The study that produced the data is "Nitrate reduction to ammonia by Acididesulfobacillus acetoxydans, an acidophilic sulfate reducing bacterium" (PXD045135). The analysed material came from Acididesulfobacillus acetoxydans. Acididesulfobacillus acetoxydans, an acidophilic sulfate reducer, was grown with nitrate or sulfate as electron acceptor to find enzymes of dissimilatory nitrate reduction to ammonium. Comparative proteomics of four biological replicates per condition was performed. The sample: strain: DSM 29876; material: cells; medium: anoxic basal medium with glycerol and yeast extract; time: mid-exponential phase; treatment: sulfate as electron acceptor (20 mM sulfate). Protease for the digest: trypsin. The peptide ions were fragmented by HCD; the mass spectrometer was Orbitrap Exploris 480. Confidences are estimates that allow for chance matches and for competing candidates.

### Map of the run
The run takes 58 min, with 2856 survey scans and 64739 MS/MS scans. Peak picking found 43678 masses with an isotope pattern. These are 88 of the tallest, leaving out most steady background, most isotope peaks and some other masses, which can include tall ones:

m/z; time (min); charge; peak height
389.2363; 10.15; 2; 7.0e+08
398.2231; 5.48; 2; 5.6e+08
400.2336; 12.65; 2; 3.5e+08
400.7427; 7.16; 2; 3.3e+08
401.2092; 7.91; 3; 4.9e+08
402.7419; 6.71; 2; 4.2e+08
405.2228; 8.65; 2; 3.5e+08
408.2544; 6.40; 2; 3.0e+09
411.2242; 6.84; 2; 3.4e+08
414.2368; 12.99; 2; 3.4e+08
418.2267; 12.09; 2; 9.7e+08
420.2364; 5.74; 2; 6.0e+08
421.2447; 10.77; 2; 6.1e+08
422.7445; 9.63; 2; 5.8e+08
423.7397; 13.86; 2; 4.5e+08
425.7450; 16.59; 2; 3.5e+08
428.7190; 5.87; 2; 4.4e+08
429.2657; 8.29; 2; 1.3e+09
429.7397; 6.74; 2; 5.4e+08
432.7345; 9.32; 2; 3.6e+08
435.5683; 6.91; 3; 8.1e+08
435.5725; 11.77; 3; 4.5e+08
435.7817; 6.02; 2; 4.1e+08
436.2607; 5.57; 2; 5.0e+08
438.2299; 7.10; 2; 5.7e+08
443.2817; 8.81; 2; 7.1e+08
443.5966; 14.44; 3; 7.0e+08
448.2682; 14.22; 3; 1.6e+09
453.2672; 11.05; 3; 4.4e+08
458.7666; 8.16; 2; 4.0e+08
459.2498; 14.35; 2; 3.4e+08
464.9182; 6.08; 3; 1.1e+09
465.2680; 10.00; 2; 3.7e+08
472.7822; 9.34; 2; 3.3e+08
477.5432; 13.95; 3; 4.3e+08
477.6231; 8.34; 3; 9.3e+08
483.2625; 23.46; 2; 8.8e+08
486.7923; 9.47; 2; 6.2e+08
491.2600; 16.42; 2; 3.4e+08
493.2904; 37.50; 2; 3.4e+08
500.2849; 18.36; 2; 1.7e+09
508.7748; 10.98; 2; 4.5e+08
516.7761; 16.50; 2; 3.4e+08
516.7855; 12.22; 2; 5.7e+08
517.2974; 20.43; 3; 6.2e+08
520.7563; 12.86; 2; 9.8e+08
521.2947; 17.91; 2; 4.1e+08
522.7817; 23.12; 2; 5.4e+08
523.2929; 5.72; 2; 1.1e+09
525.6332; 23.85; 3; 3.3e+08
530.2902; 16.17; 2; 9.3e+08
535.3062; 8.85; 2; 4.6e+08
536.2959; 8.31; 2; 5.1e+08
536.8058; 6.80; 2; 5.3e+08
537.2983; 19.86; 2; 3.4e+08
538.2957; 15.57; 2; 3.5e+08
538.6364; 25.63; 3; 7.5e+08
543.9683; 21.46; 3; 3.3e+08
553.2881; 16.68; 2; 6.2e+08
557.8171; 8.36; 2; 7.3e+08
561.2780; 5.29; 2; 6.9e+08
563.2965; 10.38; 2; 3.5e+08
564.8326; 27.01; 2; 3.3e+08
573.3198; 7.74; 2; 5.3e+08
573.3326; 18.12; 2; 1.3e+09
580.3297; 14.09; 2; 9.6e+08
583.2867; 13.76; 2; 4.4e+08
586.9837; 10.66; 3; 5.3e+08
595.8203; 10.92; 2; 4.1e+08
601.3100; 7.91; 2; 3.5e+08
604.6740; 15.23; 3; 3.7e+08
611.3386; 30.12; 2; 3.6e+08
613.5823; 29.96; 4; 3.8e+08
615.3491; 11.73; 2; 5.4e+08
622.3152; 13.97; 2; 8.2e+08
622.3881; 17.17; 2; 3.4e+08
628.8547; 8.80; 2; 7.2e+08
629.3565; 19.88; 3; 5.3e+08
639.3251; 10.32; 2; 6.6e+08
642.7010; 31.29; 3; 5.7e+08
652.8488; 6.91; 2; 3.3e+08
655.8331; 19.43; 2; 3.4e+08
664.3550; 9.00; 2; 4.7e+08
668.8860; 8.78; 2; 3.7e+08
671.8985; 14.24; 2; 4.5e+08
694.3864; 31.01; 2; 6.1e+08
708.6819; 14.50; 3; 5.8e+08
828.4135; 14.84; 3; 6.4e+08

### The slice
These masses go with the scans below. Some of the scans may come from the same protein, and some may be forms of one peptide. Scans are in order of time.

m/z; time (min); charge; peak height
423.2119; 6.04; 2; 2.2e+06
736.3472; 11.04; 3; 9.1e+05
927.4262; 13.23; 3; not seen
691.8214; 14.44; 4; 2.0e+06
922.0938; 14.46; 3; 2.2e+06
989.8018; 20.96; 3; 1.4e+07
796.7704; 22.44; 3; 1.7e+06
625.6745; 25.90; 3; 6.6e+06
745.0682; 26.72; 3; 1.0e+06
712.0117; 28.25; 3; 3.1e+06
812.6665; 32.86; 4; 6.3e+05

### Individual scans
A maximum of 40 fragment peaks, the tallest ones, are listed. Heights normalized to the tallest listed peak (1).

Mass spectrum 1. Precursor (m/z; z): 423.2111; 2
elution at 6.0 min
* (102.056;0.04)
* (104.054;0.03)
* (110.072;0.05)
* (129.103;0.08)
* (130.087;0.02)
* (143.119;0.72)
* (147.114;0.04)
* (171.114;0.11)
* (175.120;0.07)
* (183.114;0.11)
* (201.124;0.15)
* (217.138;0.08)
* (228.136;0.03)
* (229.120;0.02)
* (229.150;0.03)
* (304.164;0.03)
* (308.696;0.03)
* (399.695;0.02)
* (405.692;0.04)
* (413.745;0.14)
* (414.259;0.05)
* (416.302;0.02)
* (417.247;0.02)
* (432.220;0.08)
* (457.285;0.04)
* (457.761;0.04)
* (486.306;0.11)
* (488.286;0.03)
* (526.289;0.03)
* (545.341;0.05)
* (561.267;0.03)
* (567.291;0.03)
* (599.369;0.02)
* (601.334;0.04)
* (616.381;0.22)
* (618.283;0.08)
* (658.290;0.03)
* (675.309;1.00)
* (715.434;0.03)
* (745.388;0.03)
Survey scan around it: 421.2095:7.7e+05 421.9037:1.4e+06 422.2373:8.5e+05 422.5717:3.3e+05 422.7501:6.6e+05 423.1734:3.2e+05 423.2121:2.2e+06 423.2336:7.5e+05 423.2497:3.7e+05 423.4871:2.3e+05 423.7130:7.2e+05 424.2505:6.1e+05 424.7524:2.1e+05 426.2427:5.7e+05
Assignment: GIGGEQER (0.99)
Fragment ions:
* (102.056;0.04) immonium E
* (104.054;0.03) unknown
* (110.072;0.05) unknown
* (129.103;0.08) unknown
* (130.087;0.02) unknown
* (143.119;0.72) a2
* (147.114;0.04) unknown
* (171.114;0.11) b2
* (175.120;0.07) y1
* (183.114;0.11) unknown
* (201.124;0.15) unknown
* (217.138;0.08) unknown
* (228.136;0.03) b3
* (229.120;0.02) unknown
* (229.150;0.03) unknown
* (304.164;0.03) y2
* (308.696;0.03) unknown
* (399.695;0.02) unknown
* (405.692;0.04) unknown
* (413.745;0.14) unknown
* (414.259;0.05) unknown
* (416.302;0.02) unknown
* (417.247;0.02) unknown
* (432.220;0.08) y3
* (457.285;0.04) unknown
* (457.761;0.04) unknown
* (486.306;0.11) unknown
* (488.286;0.03) unknown
* (526.289;0.03) unknown
* (545.341;0.05) unknown
* (561.267;0.03) y4
* (567.291;0.03) unknown
* (599.369;0.02) unknown
* (601.334;0.04) unknown
* (616.381;0.22) unknown
* (618.283;0.08) y5
* (658.290;0.03) y6-17
* (675.309;1.00) y6
* (715.434;0.03) unknown
* (745.388;0.03) unknown

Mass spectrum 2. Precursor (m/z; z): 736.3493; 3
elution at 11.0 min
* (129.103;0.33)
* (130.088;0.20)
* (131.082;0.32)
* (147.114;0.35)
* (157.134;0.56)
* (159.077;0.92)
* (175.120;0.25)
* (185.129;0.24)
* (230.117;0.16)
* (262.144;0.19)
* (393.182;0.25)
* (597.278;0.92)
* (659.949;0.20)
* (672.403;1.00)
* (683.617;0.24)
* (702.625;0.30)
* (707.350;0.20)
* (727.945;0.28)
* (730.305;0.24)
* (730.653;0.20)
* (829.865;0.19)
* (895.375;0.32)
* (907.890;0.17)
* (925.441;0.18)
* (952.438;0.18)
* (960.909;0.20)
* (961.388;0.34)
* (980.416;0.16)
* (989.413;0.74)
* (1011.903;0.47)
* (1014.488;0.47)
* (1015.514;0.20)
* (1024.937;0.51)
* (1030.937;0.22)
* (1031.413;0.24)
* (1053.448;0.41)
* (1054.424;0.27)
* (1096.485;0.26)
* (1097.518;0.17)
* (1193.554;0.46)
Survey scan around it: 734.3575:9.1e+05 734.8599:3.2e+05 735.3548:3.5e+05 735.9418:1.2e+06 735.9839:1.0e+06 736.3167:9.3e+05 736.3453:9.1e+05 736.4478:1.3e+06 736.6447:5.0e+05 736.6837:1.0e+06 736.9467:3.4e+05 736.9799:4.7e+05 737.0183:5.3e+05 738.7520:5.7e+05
Assignment: SKAAPEGQSSAPGSSSAAESWSK (0.60)
Fragment ions:
* (129.103;0.33) y1-18
* (130.088;0.20) y1-17
* (131.082;0.32) unknown
* (147.114;0.35) y1
* (157.134;0.56) unknown
* (159.077;0.92) unknown
* (175.120;0.25) unknown
* (185.129;0.24) unknown
* (230.117;0.16) unknown
* (262.144;0.19) unknown
* (393.182;0.25) unknown
* (597.278;0.92) y12^2
* (659.949;0.20) unknown
* (672.403;1.00) unknown
* (683.617;0.24) unknown
* (702.625;0.30) unknown
* (707.350;0.20) unknown
* (727.945;0.28) unknown
* (730.305;0.24) unknown
* (730.653;0.20) unknown
* (829.865;0.19) unknown
* (895.375;0.32) unknown
* (907.890;0.17) unknown
* (925.441;0.18) b10-18
* (952.438;0.18) y9
* (960.909;0.20) unknown
* (961.388;0.34) unknown
* (980.416;0.16) unknown
* (989.413;0.74) unknown
* (1011.903;0.47) unknown
* (1014.488;0.47) b11
* (1015.514;0.20) unknown
* (1024.937;0.51) unknown
* (1030.937;0.22) unknown
* (1031.413;0.24) unknown
* (1053.448;0.41) unknown
* (1054.424;0.27) unknown
* (1096.485;0.26) y11
* (1097.518;0.17) unknown
* (1193.554;0.46) y12

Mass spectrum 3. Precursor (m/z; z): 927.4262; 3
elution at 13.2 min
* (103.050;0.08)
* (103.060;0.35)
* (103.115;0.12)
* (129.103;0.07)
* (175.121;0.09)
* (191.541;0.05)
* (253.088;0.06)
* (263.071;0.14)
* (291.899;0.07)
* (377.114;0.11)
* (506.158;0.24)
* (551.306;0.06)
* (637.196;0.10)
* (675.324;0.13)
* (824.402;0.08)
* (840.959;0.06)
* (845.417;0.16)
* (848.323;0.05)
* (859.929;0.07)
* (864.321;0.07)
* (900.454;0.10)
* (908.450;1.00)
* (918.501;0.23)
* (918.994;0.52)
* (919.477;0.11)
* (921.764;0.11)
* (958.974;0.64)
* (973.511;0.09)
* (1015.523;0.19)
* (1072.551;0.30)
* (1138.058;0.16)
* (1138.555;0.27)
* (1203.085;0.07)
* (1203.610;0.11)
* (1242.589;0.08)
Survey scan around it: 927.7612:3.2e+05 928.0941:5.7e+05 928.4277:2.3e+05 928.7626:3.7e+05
Assignment: M[Oxidation]DNEMNLTPANDTSEKKGIGGEQER (0.99)
Fragment ions:
* (103.050;0.08) unknown
* (103.060;0.35) unknown
* (103.115;0.12) unknown
* (129.103;0.07) unknown
* (175.121;0.09) y1
* (191.541;0.05) unknown
* (253.088;0.06) unknown
* (263.071;0.14) b2
* (291.899;0.07) unknown
* (377.114;0.11) b3
* (506.158;0.24) b4
* (551.306;0.06) y10^2
* (637.196;0.10) b5
* (675.324;0.13) unknown
* (824.402;0.08) y15^2
* (840.959;0.06) unknown
* (845.417;0.16) y8
* (848.323;0.05) unknown
* (859.929;0.07) y16^2
* (864.321;0.07) b7
* (900.454;0.10) unknown
* (908.450;1.00) y17^2
* (918.501;0.23) unknown
* (918.994;0.52) unknown
* (919.477;0.11) unknown
* (921.764;0.11) unknown
* (958.974;0.64) y18^2
* (973.511;0.09) y9
* (1015.523;0.19) y19^2
* (1072.551;0.30) y20^2
* (1138.058;0.16) y21^2
* (1138.555;0.27) y21^2+i
* (1203.085;0.07) unknown
* (1203.610;0.11) unknown
* (1242.589;0.08) unknown

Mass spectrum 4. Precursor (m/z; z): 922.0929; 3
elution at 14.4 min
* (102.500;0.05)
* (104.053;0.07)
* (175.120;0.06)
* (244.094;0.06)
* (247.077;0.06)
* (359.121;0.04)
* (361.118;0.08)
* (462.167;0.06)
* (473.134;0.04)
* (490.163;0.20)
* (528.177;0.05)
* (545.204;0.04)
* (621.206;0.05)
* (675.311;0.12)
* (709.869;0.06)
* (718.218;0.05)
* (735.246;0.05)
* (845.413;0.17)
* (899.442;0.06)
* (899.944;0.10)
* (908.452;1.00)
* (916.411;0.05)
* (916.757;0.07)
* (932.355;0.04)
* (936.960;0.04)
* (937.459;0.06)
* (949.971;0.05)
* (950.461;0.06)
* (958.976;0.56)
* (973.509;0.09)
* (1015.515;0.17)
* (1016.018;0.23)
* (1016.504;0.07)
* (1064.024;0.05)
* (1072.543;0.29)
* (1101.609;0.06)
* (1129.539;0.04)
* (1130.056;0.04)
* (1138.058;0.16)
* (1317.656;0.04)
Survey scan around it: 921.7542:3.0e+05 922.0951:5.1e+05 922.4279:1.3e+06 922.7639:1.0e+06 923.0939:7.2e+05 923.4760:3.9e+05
Against scan 3, this peptide measures about 16.00 Da lighter. The peaks in common include that scan's y1, y8, y9, y17^2, y18^2, y19^2, y20^2 and y21^2. Moved by the same mass: scan 3's b2 to 247.077, b3 to 361.118, b4 to 490.163, b5 to 621.206.
Assignment: MDNEMNLTPANDTSEKKGIGGEQER (0.99)
Fragment ions:
* (102.500;0.05) unknown
* (104.053;0.07) immonium M
* (175.120;0.06) y1
* (244.094;0.06) internal-NE
* (247.077;0.06) b2
* (359.121;0.04) internal-DNE
* (361.118;0.08) b3
* (462.167;0.06) a4
* (473.134;0.04) b4-17
* (490.163;0.20) b4
* (528.177;0.05) unknown
* (545.204;0.04) unknown
* (621.206;0.05) b5
* (675.311;0.12) y6
* (709.869;0.06) y13^2
* (718.218;0.05) b6-17
* (735.246;0.05) b6
* (845.413;0.17) y8
* (899.442;0.06) y17-18^2
* (899.944;0.10) y17-17^2
* (908.452;1.00) y17^2
* (916.411;0.05) precursor-17^3
* (916.757;0.07) unknown
* (932.355;0.04) b8-17
* (936.960;0.04) unknown
* (937.459;0.06) unknown
* (949.971;0.05) y18-18^2
* (950.461;0.06) y18-17^2
* (958.976;0.56) y18^2
* (973.509;0.09) y9
* (1015.515;0.17) y19^2
* (1016.018;0.23) y19^2+i
* (1016.504;0.07) unknown
* (1064.024;0.05) y20-17^2
* (1072.543;0.29) y20^2
* (1101.609;0.06) y10
* (1129.539;0.04) y21-17^2
* (1130.056;0.04) unknown
* (1138.058;0.16) y21^2
* (1317.656;0.04) unknown

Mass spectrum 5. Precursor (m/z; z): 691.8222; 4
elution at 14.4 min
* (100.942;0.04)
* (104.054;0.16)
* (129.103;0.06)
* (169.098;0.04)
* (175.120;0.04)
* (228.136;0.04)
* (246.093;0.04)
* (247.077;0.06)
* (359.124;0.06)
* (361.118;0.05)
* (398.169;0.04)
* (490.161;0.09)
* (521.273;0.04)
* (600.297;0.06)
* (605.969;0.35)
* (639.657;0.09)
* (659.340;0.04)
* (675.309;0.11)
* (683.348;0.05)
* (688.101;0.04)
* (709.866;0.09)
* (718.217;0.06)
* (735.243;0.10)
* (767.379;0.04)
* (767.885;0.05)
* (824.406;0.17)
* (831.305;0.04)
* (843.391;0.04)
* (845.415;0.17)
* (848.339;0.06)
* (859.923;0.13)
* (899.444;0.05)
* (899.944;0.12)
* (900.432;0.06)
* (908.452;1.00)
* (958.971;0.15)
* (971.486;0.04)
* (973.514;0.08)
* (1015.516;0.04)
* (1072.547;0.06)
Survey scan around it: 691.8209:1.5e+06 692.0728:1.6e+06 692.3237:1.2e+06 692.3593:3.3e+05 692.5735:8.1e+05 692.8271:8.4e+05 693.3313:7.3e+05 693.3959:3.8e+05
Same neutral mass as scan 4, in a different charge state and at about the same time. The peaks in common include scan 4's y6, y8, y9, y13^2, y17^2, y18^2, y19^2 and y20^2.
Assignment: MDNEMNLTPANDTSEKKGIGGEQER (0.99)
Fragment ions:
* (100.942;0.04) unknown
* (104.054;0.16) immonium M
* (129.103;0.06) unknown
* (169.098;0.04) internal-PA
* (175.120;0.04) y1
* (228.136;0.04) internal-NL
* (246.093;0.04) internal-MN
* (247.077;0.06) b2
* (359.124;0.06) internal-DNE
* (361.118;0.05) b3
* (398.169;0.04) internal-PAND
* (490.161;0.09) b4
* (521.273;0.04) unknown
* (600.297;0.06) unknown
* (605.969;0.35) y17^3
* (639.657;0.09) y18^3
* (659.340;0.04) y12^2
* (675.309;0.11) y6
* (683.348;0.05) unknown
* (688.101;0.04) unknown
* (709.866;0.09) y13^2
* (718.217;0.06) b6-17
* (735.243;0.10) b6
* (767.379;0.04) y14^2
* (767.885;0.05) y14^2+i
* (824.406;0.17) y15^2
* (831.305;0.04) b7-17
* (843.391;0.04) unknown
* (845.415;0.17) y8
* (848.339;0.06) b7
* (859.923;0.13) y16^2
* (899.444;0.05) y17-18^2
* (899.944;0.12) y17-17^2
* (900.432;0.06) unknown
* (908.452;1.00) y17^2
* (958.971;0.15) y18^2
* (971.486;0.04) unknown
* (973.514;0.08) y9
* (1015.516;0.04) y19^2
* (1072.547;0.06) y20^2

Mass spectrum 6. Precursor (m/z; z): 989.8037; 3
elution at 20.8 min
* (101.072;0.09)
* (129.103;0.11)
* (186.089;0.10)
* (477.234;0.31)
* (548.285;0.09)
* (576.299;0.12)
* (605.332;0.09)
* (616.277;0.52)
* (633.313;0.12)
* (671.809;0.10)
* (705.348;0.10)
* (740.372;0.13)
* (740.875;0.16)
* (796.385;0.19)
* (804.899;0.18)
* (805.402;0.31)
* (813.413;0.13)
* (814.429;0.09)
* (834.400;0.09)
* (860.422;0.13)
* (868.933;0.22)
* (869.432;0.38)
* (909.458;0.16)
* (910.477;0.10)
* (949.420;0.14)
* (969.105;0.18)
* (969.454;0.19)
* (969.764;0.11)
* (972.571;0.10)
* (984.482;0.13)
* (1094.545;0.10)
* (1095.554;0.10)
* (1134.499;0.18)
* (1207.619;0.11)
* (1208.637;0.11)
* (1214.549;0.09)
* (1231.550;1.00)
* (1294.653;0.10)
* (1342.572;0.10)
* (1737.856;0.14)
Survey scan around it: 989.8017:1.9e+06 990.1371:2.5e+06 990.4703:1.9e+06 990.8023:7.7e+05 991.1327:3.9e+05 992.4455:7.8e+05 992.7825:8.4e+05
Assignment: YGKFHYLGQLSGQEQPGQDEEVSQDK (0.99)
Fragment ions:
* (101.072;0.09) immonium Q
* (129.103;0.11) y1-18
* (186.089;0.10) internal-GQ
* (477.234;0.31) y4
* (548.285;0.09) unknown
* (576.299;0.12) y5
* (605.332;0.09) unknown
* (616.277;0.52) y11^2
* (633.313;0.12) b5
* (671.809;0.10) unknown
* (705.348;0.10) y6
* (740.372;0.13) b13^2
* (740.875;0.16) b13^2+i
* (796.385;0.19) b6
* (804.899;0.18) b14^2
* (805.402;0.31) b14^2+i
* (813.413;0.13) unknown
* (814.429;0.09) unknown
* (834.400;0.09) y7
* (860.422;0.13) b15-17^2
* (868.933;0.22) b15^2
* (869.432;0.38) b15^2+i
* (909.458;0.16) b7
* (910.477;0.10) unknown
* (949.420;0.14) y8
* (969.105;0.18) unknown
* (969.454;0.19) unknown
* (969.764;0.11) unknown
* (972.571;0.10) unknown
* (984.482;0.13) unknown
* (1094.545;0.10) b9
* (1095.554;0.10) b9+i
* (1134.499;0.18) y10
* (1207.619;0.11) b10
* (1208.637;0.11) unknown
* (1214.549;0.09) unknown
* (1231.550;1.00) y11
* (1294.653;0.10) b11
* (1342.572;0.10) y12-17
* (1737.856;0.14) unknown

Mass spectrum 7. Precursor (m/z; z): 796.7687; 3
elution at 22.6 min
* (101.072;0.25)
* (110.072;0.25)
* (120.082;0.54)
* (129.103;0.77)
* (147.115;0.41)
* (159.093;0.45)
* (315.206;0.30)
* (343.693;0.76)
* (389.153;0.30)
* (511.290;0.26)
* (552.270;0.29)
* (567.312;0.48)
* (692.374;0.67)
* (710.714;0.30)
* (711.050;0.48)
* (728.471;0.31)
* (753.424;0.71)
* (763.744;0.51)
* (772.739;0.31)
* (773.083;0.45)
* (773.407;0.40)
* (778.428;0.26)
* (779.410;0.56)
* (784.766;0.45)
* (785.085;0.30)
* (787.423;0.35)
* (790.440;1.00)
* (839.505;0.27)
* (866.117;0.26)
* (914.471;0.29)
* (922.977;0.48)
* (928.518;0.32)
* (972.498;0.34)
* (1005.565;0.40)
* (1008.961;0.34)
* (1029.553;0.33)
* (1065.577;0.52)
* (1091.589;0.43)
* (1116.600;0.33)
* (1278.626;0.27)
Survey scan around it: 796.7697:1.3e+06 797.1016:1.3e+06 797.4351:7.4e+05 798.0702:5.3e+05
Assignment: RAIHALVEDQVLEVEPGRNSR (0.90)
Fragment ions:
* (101.072;0.25) immonium Q
* (110.072;0.25) immonium H
* (120.082;0.54) unknown
* (129.103;0.77) unknown
* (147.115;0.41) unknown
* (159.093;0.45) unknown
* (315.206;0.30) unknown
* (343.693;0.76) y6^2
* (389.153;0.30) unknown
* (511.290;0.26) unknown
* (552.270;0.29) unknown
* (567.312;0.48) b10^2
* (692.374;0.67) y12^2
* (710.714;0.30) unknown
* (711.050;0.48) unknown
* (728.471;0.31) unknown
* (753.424;0.71) unknown
* (763.744;0.51) unknown
* (772.739;0.31) unknown
* (773.083;0.45) unknown
* (773.407;0.40) unknown
* (778.428;0.26) b14-18^2
* (779.410;0.56) unknown
* (784.766;0.45) unknown
* (785.085;0.30) unknown
* (787.423;0.35) b14^2
* (790.440;1.00) unknown
* (839.505;0.27) unknown
* (866.117;0.26) unknown
* (914.471;0.29) y8
* (922.977;0.48) unknown
* (928.518;0.32) unknown
* (972.498;0.34) unknown
* (1005.565;0.40) b9
* (1008.961;0.34) unknown
* (1029.553;0.33) unknown
* (1065.577;0.52) unknown
* (1091.589;0.43) unknown
* (1116.600;0.33) y20^2
* (1278.626;0.27) unknown

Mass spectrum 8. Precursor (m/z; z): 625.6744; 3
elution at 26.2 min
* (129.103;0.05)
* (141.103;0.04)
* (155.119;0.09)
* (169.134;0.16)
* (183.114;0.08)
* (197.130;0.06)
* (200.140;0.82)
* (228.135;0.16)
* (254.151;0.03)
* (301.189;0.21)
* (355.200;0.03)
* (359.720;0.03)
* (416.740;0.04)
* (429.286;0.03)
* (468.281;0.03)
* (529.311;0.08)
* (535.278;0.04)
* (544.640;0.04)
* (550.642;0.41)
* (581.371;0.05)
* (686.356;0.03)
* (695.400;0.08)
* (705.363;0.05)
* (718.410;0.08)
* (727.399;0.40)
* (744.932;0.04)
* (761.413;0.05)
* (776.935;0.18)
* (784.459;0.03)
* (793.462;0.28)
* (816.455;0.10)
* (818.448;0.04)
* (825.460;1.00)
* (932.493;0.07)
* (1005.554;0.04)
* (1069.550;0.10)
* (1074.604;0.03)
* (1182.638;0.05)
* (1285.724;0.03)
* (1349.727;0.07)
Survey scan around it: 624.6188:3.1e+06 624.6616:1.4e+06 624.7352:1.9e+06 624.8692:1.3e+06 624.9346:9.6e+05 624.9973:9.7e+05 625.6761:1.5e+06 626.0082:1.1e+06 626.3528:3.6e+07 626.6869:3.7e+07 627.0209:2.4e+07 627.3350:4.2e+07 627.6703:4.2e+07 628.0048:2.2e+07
Assignment: AIHALVEDQVLEVEPGR (0.60)
Fragment ions:
* (129.103;0.05) unknown
* (141.103;0.04) unknown
* (155.119;0.09) unknown
* (169.134;0.16) unknown
* (183.114;0.08) unknown
* (197.130;0.06) unknown
* (200.140;0.82) unknown
* (228.135;0.16) unknown
* (254.151;0.03) unknown
* (301.189;0.21) unknown
* (355.200;0.03) unknown
* (359.720;0.03) unknown
* (416.740;0.04) unknown
* (429.286;0.03) unknown
* (468.281;0.03) unknown
* (529.311;0.08) unknown
* (535.278;0.04) unknown
* (544.640;0.04) unknown
* (550.642;0.41) unknown
* (581.371;0.05) unknown
* (686.356;0.03) y6
* (695.400;0.08) unknown
* (705.363;0.05) unknown
* (718.410;0.08) unknown
* (727.399;0.40) unknown
* (744.932;0.04) unknown
* (761.413;0.05) unknown
* (776.935;0.18) unknown
* (784.459;0.03) unknown
* (793.462;0.28) unknown
* (816.455;0.10) unknown
* (818.448;0.04) unknown
* (825.460;1.00) unknown
* (932.493;0.07) unknown
* (1005.554;0.04) unknown
* (1069.550;0.10) unknown
* (1074.604;0.03) unknown
* (1182.638;0.05) unknown
* (1285.724;0.03) unknown
* (1349.727;0.07) unknown
Looks chimeric with: NIPVGTLLHNIEM[Oxidation]KPGK (3+, m/z 626.35): b2 228.135, y3 301.189, y4 429.286, y6 705.363, y7 818.448, y8 932.493, y9 1069.550

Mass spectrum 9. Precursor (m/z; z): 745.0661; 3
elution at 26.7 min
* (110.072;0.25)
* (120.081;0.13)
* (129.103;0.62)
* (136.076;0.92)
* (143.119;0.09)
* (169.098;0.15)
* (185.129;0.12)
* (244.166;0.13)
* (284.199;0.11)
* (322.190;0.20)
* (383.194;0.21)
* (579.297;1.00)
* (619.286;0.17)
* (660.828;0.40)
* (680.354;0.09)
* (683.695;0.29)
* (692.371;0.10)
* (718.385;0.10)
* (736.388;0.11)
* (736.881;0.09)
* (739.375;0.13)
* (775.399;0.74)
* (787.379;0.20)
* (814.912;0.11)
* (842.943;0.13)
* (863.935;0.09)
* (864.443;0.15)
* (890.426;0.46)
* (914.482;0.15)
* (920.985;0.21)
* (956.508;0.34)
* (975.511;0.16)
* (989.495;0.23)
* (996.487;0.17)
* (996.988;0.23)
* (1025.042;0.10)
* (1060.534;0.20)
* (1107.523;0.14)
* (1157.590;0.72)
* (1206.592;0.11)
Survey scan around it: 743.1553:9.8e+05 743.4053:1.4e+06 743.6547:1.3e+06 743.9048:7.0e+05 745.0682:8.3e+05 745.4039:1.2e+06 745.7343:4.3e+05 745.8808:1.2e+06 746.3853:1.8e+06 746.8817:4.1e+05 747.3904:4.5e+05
Assignment: AIHALVEDQ[Deamidated]VLEVEPGRNSR (0.25) / AIHALVEDQVLEVEPGRN[Deamidated]SR (0.15)
The fragments leave the site open.
Fragment ions (best match):
* (110.072;0.25) immonium H
* (120.081;0.13) unknown
* (129.103;0.62) unknown
* (136.076;0.92) unknown
* (143.119;0.09) unknown
* (169.098;0.15) unknown
* (185.129;0.12) b2
* (244.166;0.13) unknown
* (284.199;0.11) unknown
* (322.190;0.20) b3
* (383.194;0.21) unknown
* (579.297;1.00) unknown
* (619.286;0.17) unknown
* (660.828;0.40) unknown
* (680.354;0.09) unknown
* (683.695;0.29) y18^3
* (692.371;0.10) unknown
* (718.385;0.10) unknown
* (736.388;0.11) unknown
* (736.881;0.09) unknown
* (739.375;0.13) precursor-17^3
* (775.399;0.74) unknown
* (787.379;0.20) unknown
* (814.912;0.11) y14^2
* (842.943;0.13) b16-17^2
* (863.935;0.09) unknown
* (864.443;0.15) y15^2
* (890.426;0.46) unknown
* (914.482;0.15) y8
* (920.985;0.21) y16^2
* (956.508;0.34) y17^2
* (975.511;0.16) unknown
* (989.495;0.23) unknown
* (996.487;0.17) unknown
* (996.988;0.23) unknown
* (1025.042;0.10) y18^2
* (1060.534;0.20) b10-17
* (1107.523;0.14) unknown
* (1157.590;0.72) unknown
* (1206.592;0.11) unknown

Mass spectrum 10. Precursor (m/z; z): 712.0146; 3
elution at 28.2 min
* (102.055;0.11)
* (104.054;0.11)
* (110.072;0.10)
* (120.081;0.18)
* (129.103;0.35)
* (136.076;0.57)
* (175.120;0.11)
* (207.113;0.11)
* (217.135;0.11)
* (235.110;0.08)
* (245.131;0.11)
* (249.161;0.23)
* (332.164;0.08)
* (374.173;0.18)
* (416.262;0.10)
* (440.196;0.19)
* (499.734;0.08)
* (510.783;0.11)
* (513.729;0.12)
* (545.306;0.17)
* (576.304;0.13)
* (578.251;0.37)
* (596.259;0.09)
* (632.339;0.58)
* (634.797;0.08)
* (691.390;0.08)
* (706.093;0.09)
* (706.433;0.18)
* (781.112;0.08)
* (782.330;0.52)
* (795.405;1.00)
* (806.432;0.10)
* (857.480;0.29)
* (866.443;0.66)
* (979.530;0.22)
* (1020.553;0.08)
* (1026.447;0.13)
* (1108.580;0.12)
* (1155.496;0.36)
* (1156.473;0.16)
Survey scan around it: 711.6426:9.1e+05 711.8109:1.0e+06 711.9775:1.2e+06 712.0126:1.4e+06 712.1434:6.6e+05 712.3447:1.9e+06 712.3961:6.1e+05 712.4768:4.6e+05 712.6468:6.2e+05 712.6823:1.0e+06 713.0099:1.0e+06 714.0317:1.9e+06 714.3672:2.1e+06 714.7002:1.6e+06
Assignment: AQMHQGEPFELAYSEIQR (0.99)
Fragment ions:
* (102.055;0.11) immonium E
* (104.054;0.11) immonium M
* (110.072;0.10) immonium H
* (120.081;0.18) immonium F
* (129.103;0.35) unknown
* (136.076;0.57) immonium Y
* (175.120;0.11) y1
* (207.113;0.11) internal-AY-28
* (217.135;0.11) internal-PF-28
* (235.110;0.08) internal-AY
* (245.131;0.11) internal-PF
* (249.161;0.23) unknown
* (332.164;0.08) unknown
* (374.173;0.18) internal-EPF
* (416.262;0.10) y3
* (440.196;0.19) b8^2
* (499.734;0.08) unknown
* (510.783;0.11) unknown
* (513.729;0.12) b9^2
* (545.306;0.17) y4
* (576.304;0.13) unknown
* (578.251;0.37) b10^2
* (596.259;0.09) b5
* (632.339;0.58) y5
* (634.797;0.08) b11^2
* (691.390;0.08) unknown
* (706.093;0.09) unknown
* (706.433;0.18) unknown
* (781.112;0.08) unknown
* (782.330;0.52) b7
* (795.405;1.00) y6
* (806.432;0.10) unknown
* (857.480;0.29) unknown
* (866.443;0.66) y7
* (979.530;0.22) y8
* (1020.553;0.08) unknown
* (1026.447;0.13) b9
* (1108.580;0.12) y9
* (1155.496;0.36) b10
* (1156.473;0.16) unknown

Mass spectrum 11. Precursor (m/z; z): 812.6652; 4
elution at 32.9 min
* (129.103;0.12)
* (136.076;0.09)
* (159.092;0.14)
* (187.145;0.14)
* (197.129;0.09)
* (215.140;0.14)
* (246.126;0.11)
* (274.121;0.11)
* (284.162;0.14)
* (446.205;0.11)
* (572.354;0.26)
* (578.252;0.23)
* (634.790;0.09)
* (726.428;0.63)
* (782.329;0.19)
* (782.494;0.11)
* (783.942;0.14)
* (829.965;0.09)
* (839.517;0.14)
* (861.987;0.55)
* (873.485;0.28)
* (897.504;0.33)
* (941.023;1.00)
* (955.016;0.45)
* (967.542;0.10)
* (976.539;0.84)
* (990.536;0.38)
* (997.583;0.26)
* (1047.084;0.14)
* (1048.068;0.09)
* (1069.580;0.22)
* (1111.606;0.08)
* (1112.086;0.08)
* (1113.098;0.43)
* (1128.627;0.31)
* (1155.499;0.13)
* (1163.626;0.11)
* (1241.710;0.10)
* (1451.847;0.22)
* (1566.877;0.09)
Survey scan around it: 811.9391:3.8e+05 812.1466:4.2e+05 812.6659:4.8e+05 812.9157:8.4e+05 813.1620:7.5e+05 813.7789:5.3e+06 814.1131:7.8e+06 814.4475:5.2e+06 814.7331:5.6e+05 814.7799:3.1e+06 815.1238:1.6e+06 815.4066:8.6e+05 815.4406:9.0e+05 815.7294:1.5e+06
Compared with scan 10, this peptide measures about 1113.61 Da heavier. Shared peaks include scan 10's b7, b10, b10^2 and b11^2.
Assignment: AQMHQGEPFELAYSEIQRETGAASVTLKR (0.90)
Fragment ions:
* (129.103;0.12) unknown
* (136.076;0.09) immonium Y
* (159.092;0.14) unknown
* (187.145;0.14) unknown
* (197.129;0.09) unknown
* (215.140;0.14) unknown
* (246.126;0.11) unknown
* (274.121;0.11) unknown
* (284.162;0.14) unknown
* (446.205;0.11) unknown
* (572.354;0.26) unknown
* (578.252;0.23) b10^2
* (634.790;0.09) b11^2
* (726.428;0.63) unknown
* (782.329;0.19) b7
* (782.494;0.11) unknown
* (783.942;0.14) unknown
* (829.965;0.09) y15^2
* (839.517;0.14) unknown
* (861.987;0.55) unknown
* (873.485;0.28) y16^2
* (897.504;0.33) unknown
* (941.023;1.00) unknown
* (955.016;0.45) y17^2
* (967.542;0.10) unknown
* (976.539;0.84) unknown
* (990.536;0.38) y18^2
* (997.583;0.26) unknown
* (1047.084;0.14) y19^2
* (1048.068;0.09) unknown
* (1069.580;0.22) unknown
* (1111.606;0.08) y20^2
* (1112.086;0.08) unknown
* (1113.098;0.43) unknown
* (1128.627;0.31) unknown
* (1155.499;0.13) b10
* (1163.626;0.11) unknown
* (1241.710;0.10) unknown
* (1451.847;0.22) unknown
* (1566.877;0.09) unknown

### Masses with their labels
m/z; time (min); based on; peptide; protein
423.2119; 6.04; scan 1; GIGGEQER; Peptidase S1C (A0A8S0WZU4)
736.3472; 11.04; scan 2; SKAAPEGQSSAPGSSSAAESWSK (uncertain); Peptidase S1C (A0A8S0WZU4), if the peptide is right
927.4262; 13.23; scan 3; M[Oxidation]DNEMNLTPANDTSEKKGIGGEQER; Peptidase S1C (A0A8S0WZU4)
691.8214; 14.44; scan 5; MDNEMNLTPANDTSEKKGIGGEQER; Peptidase S1C (A0A8S0WZU4)
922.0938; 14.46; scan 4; MDNEMNLTPANDTSEKKGIGGEQER; Peptidase S1C (A0A8S0WZU4)
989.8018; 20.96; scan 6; YGKFHYLGQLSGQEQPGQDEEVSQDK; Uncharacterized protein (A0A8S0WFQ9)
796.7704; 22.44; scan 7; RAIHALVEDQVLEVEPGRNSR; Uncharacterized protein (A0A8S0WFQ9)
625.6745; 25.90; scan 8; AIHALVEDQVLEVEPGR (uncertain); Uncharacterized protein (A0A8S0WFQ9), if the peptide is right
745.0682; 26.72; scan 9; AIHALVEDQ[Deamidated]VLEVEPGRNSR (only a guess); Uncharacterized protein (A0A8S0WFQ9), if the peptide is right
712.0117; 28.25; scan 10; AQMHQGEPFELAYSEIQR; Uncharacterized protein (A0A8S0WFQ9)
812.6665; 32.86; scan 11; AQMHQGEPFELAYSEIQRETGAASVTLKR; Uncharacterized protein (A0A8S0WFQ9)

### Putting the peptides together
- Scans 1, 3, 4 and 5: 2 peptides of Peptidase S1C (DEACI_2844, A0A8S0WZU4). These scans cover residues 1-25 of its 611 residues. Scan 2 may belong here too.
- Scans 6, 7, 10 and 11: 4 peptides of Uncharacterized protein (DEACI_1926, A0A8S0WFQ9). These scans cover residues 19-93 of its 223 residues. Scans 8 and 9 may belong here too.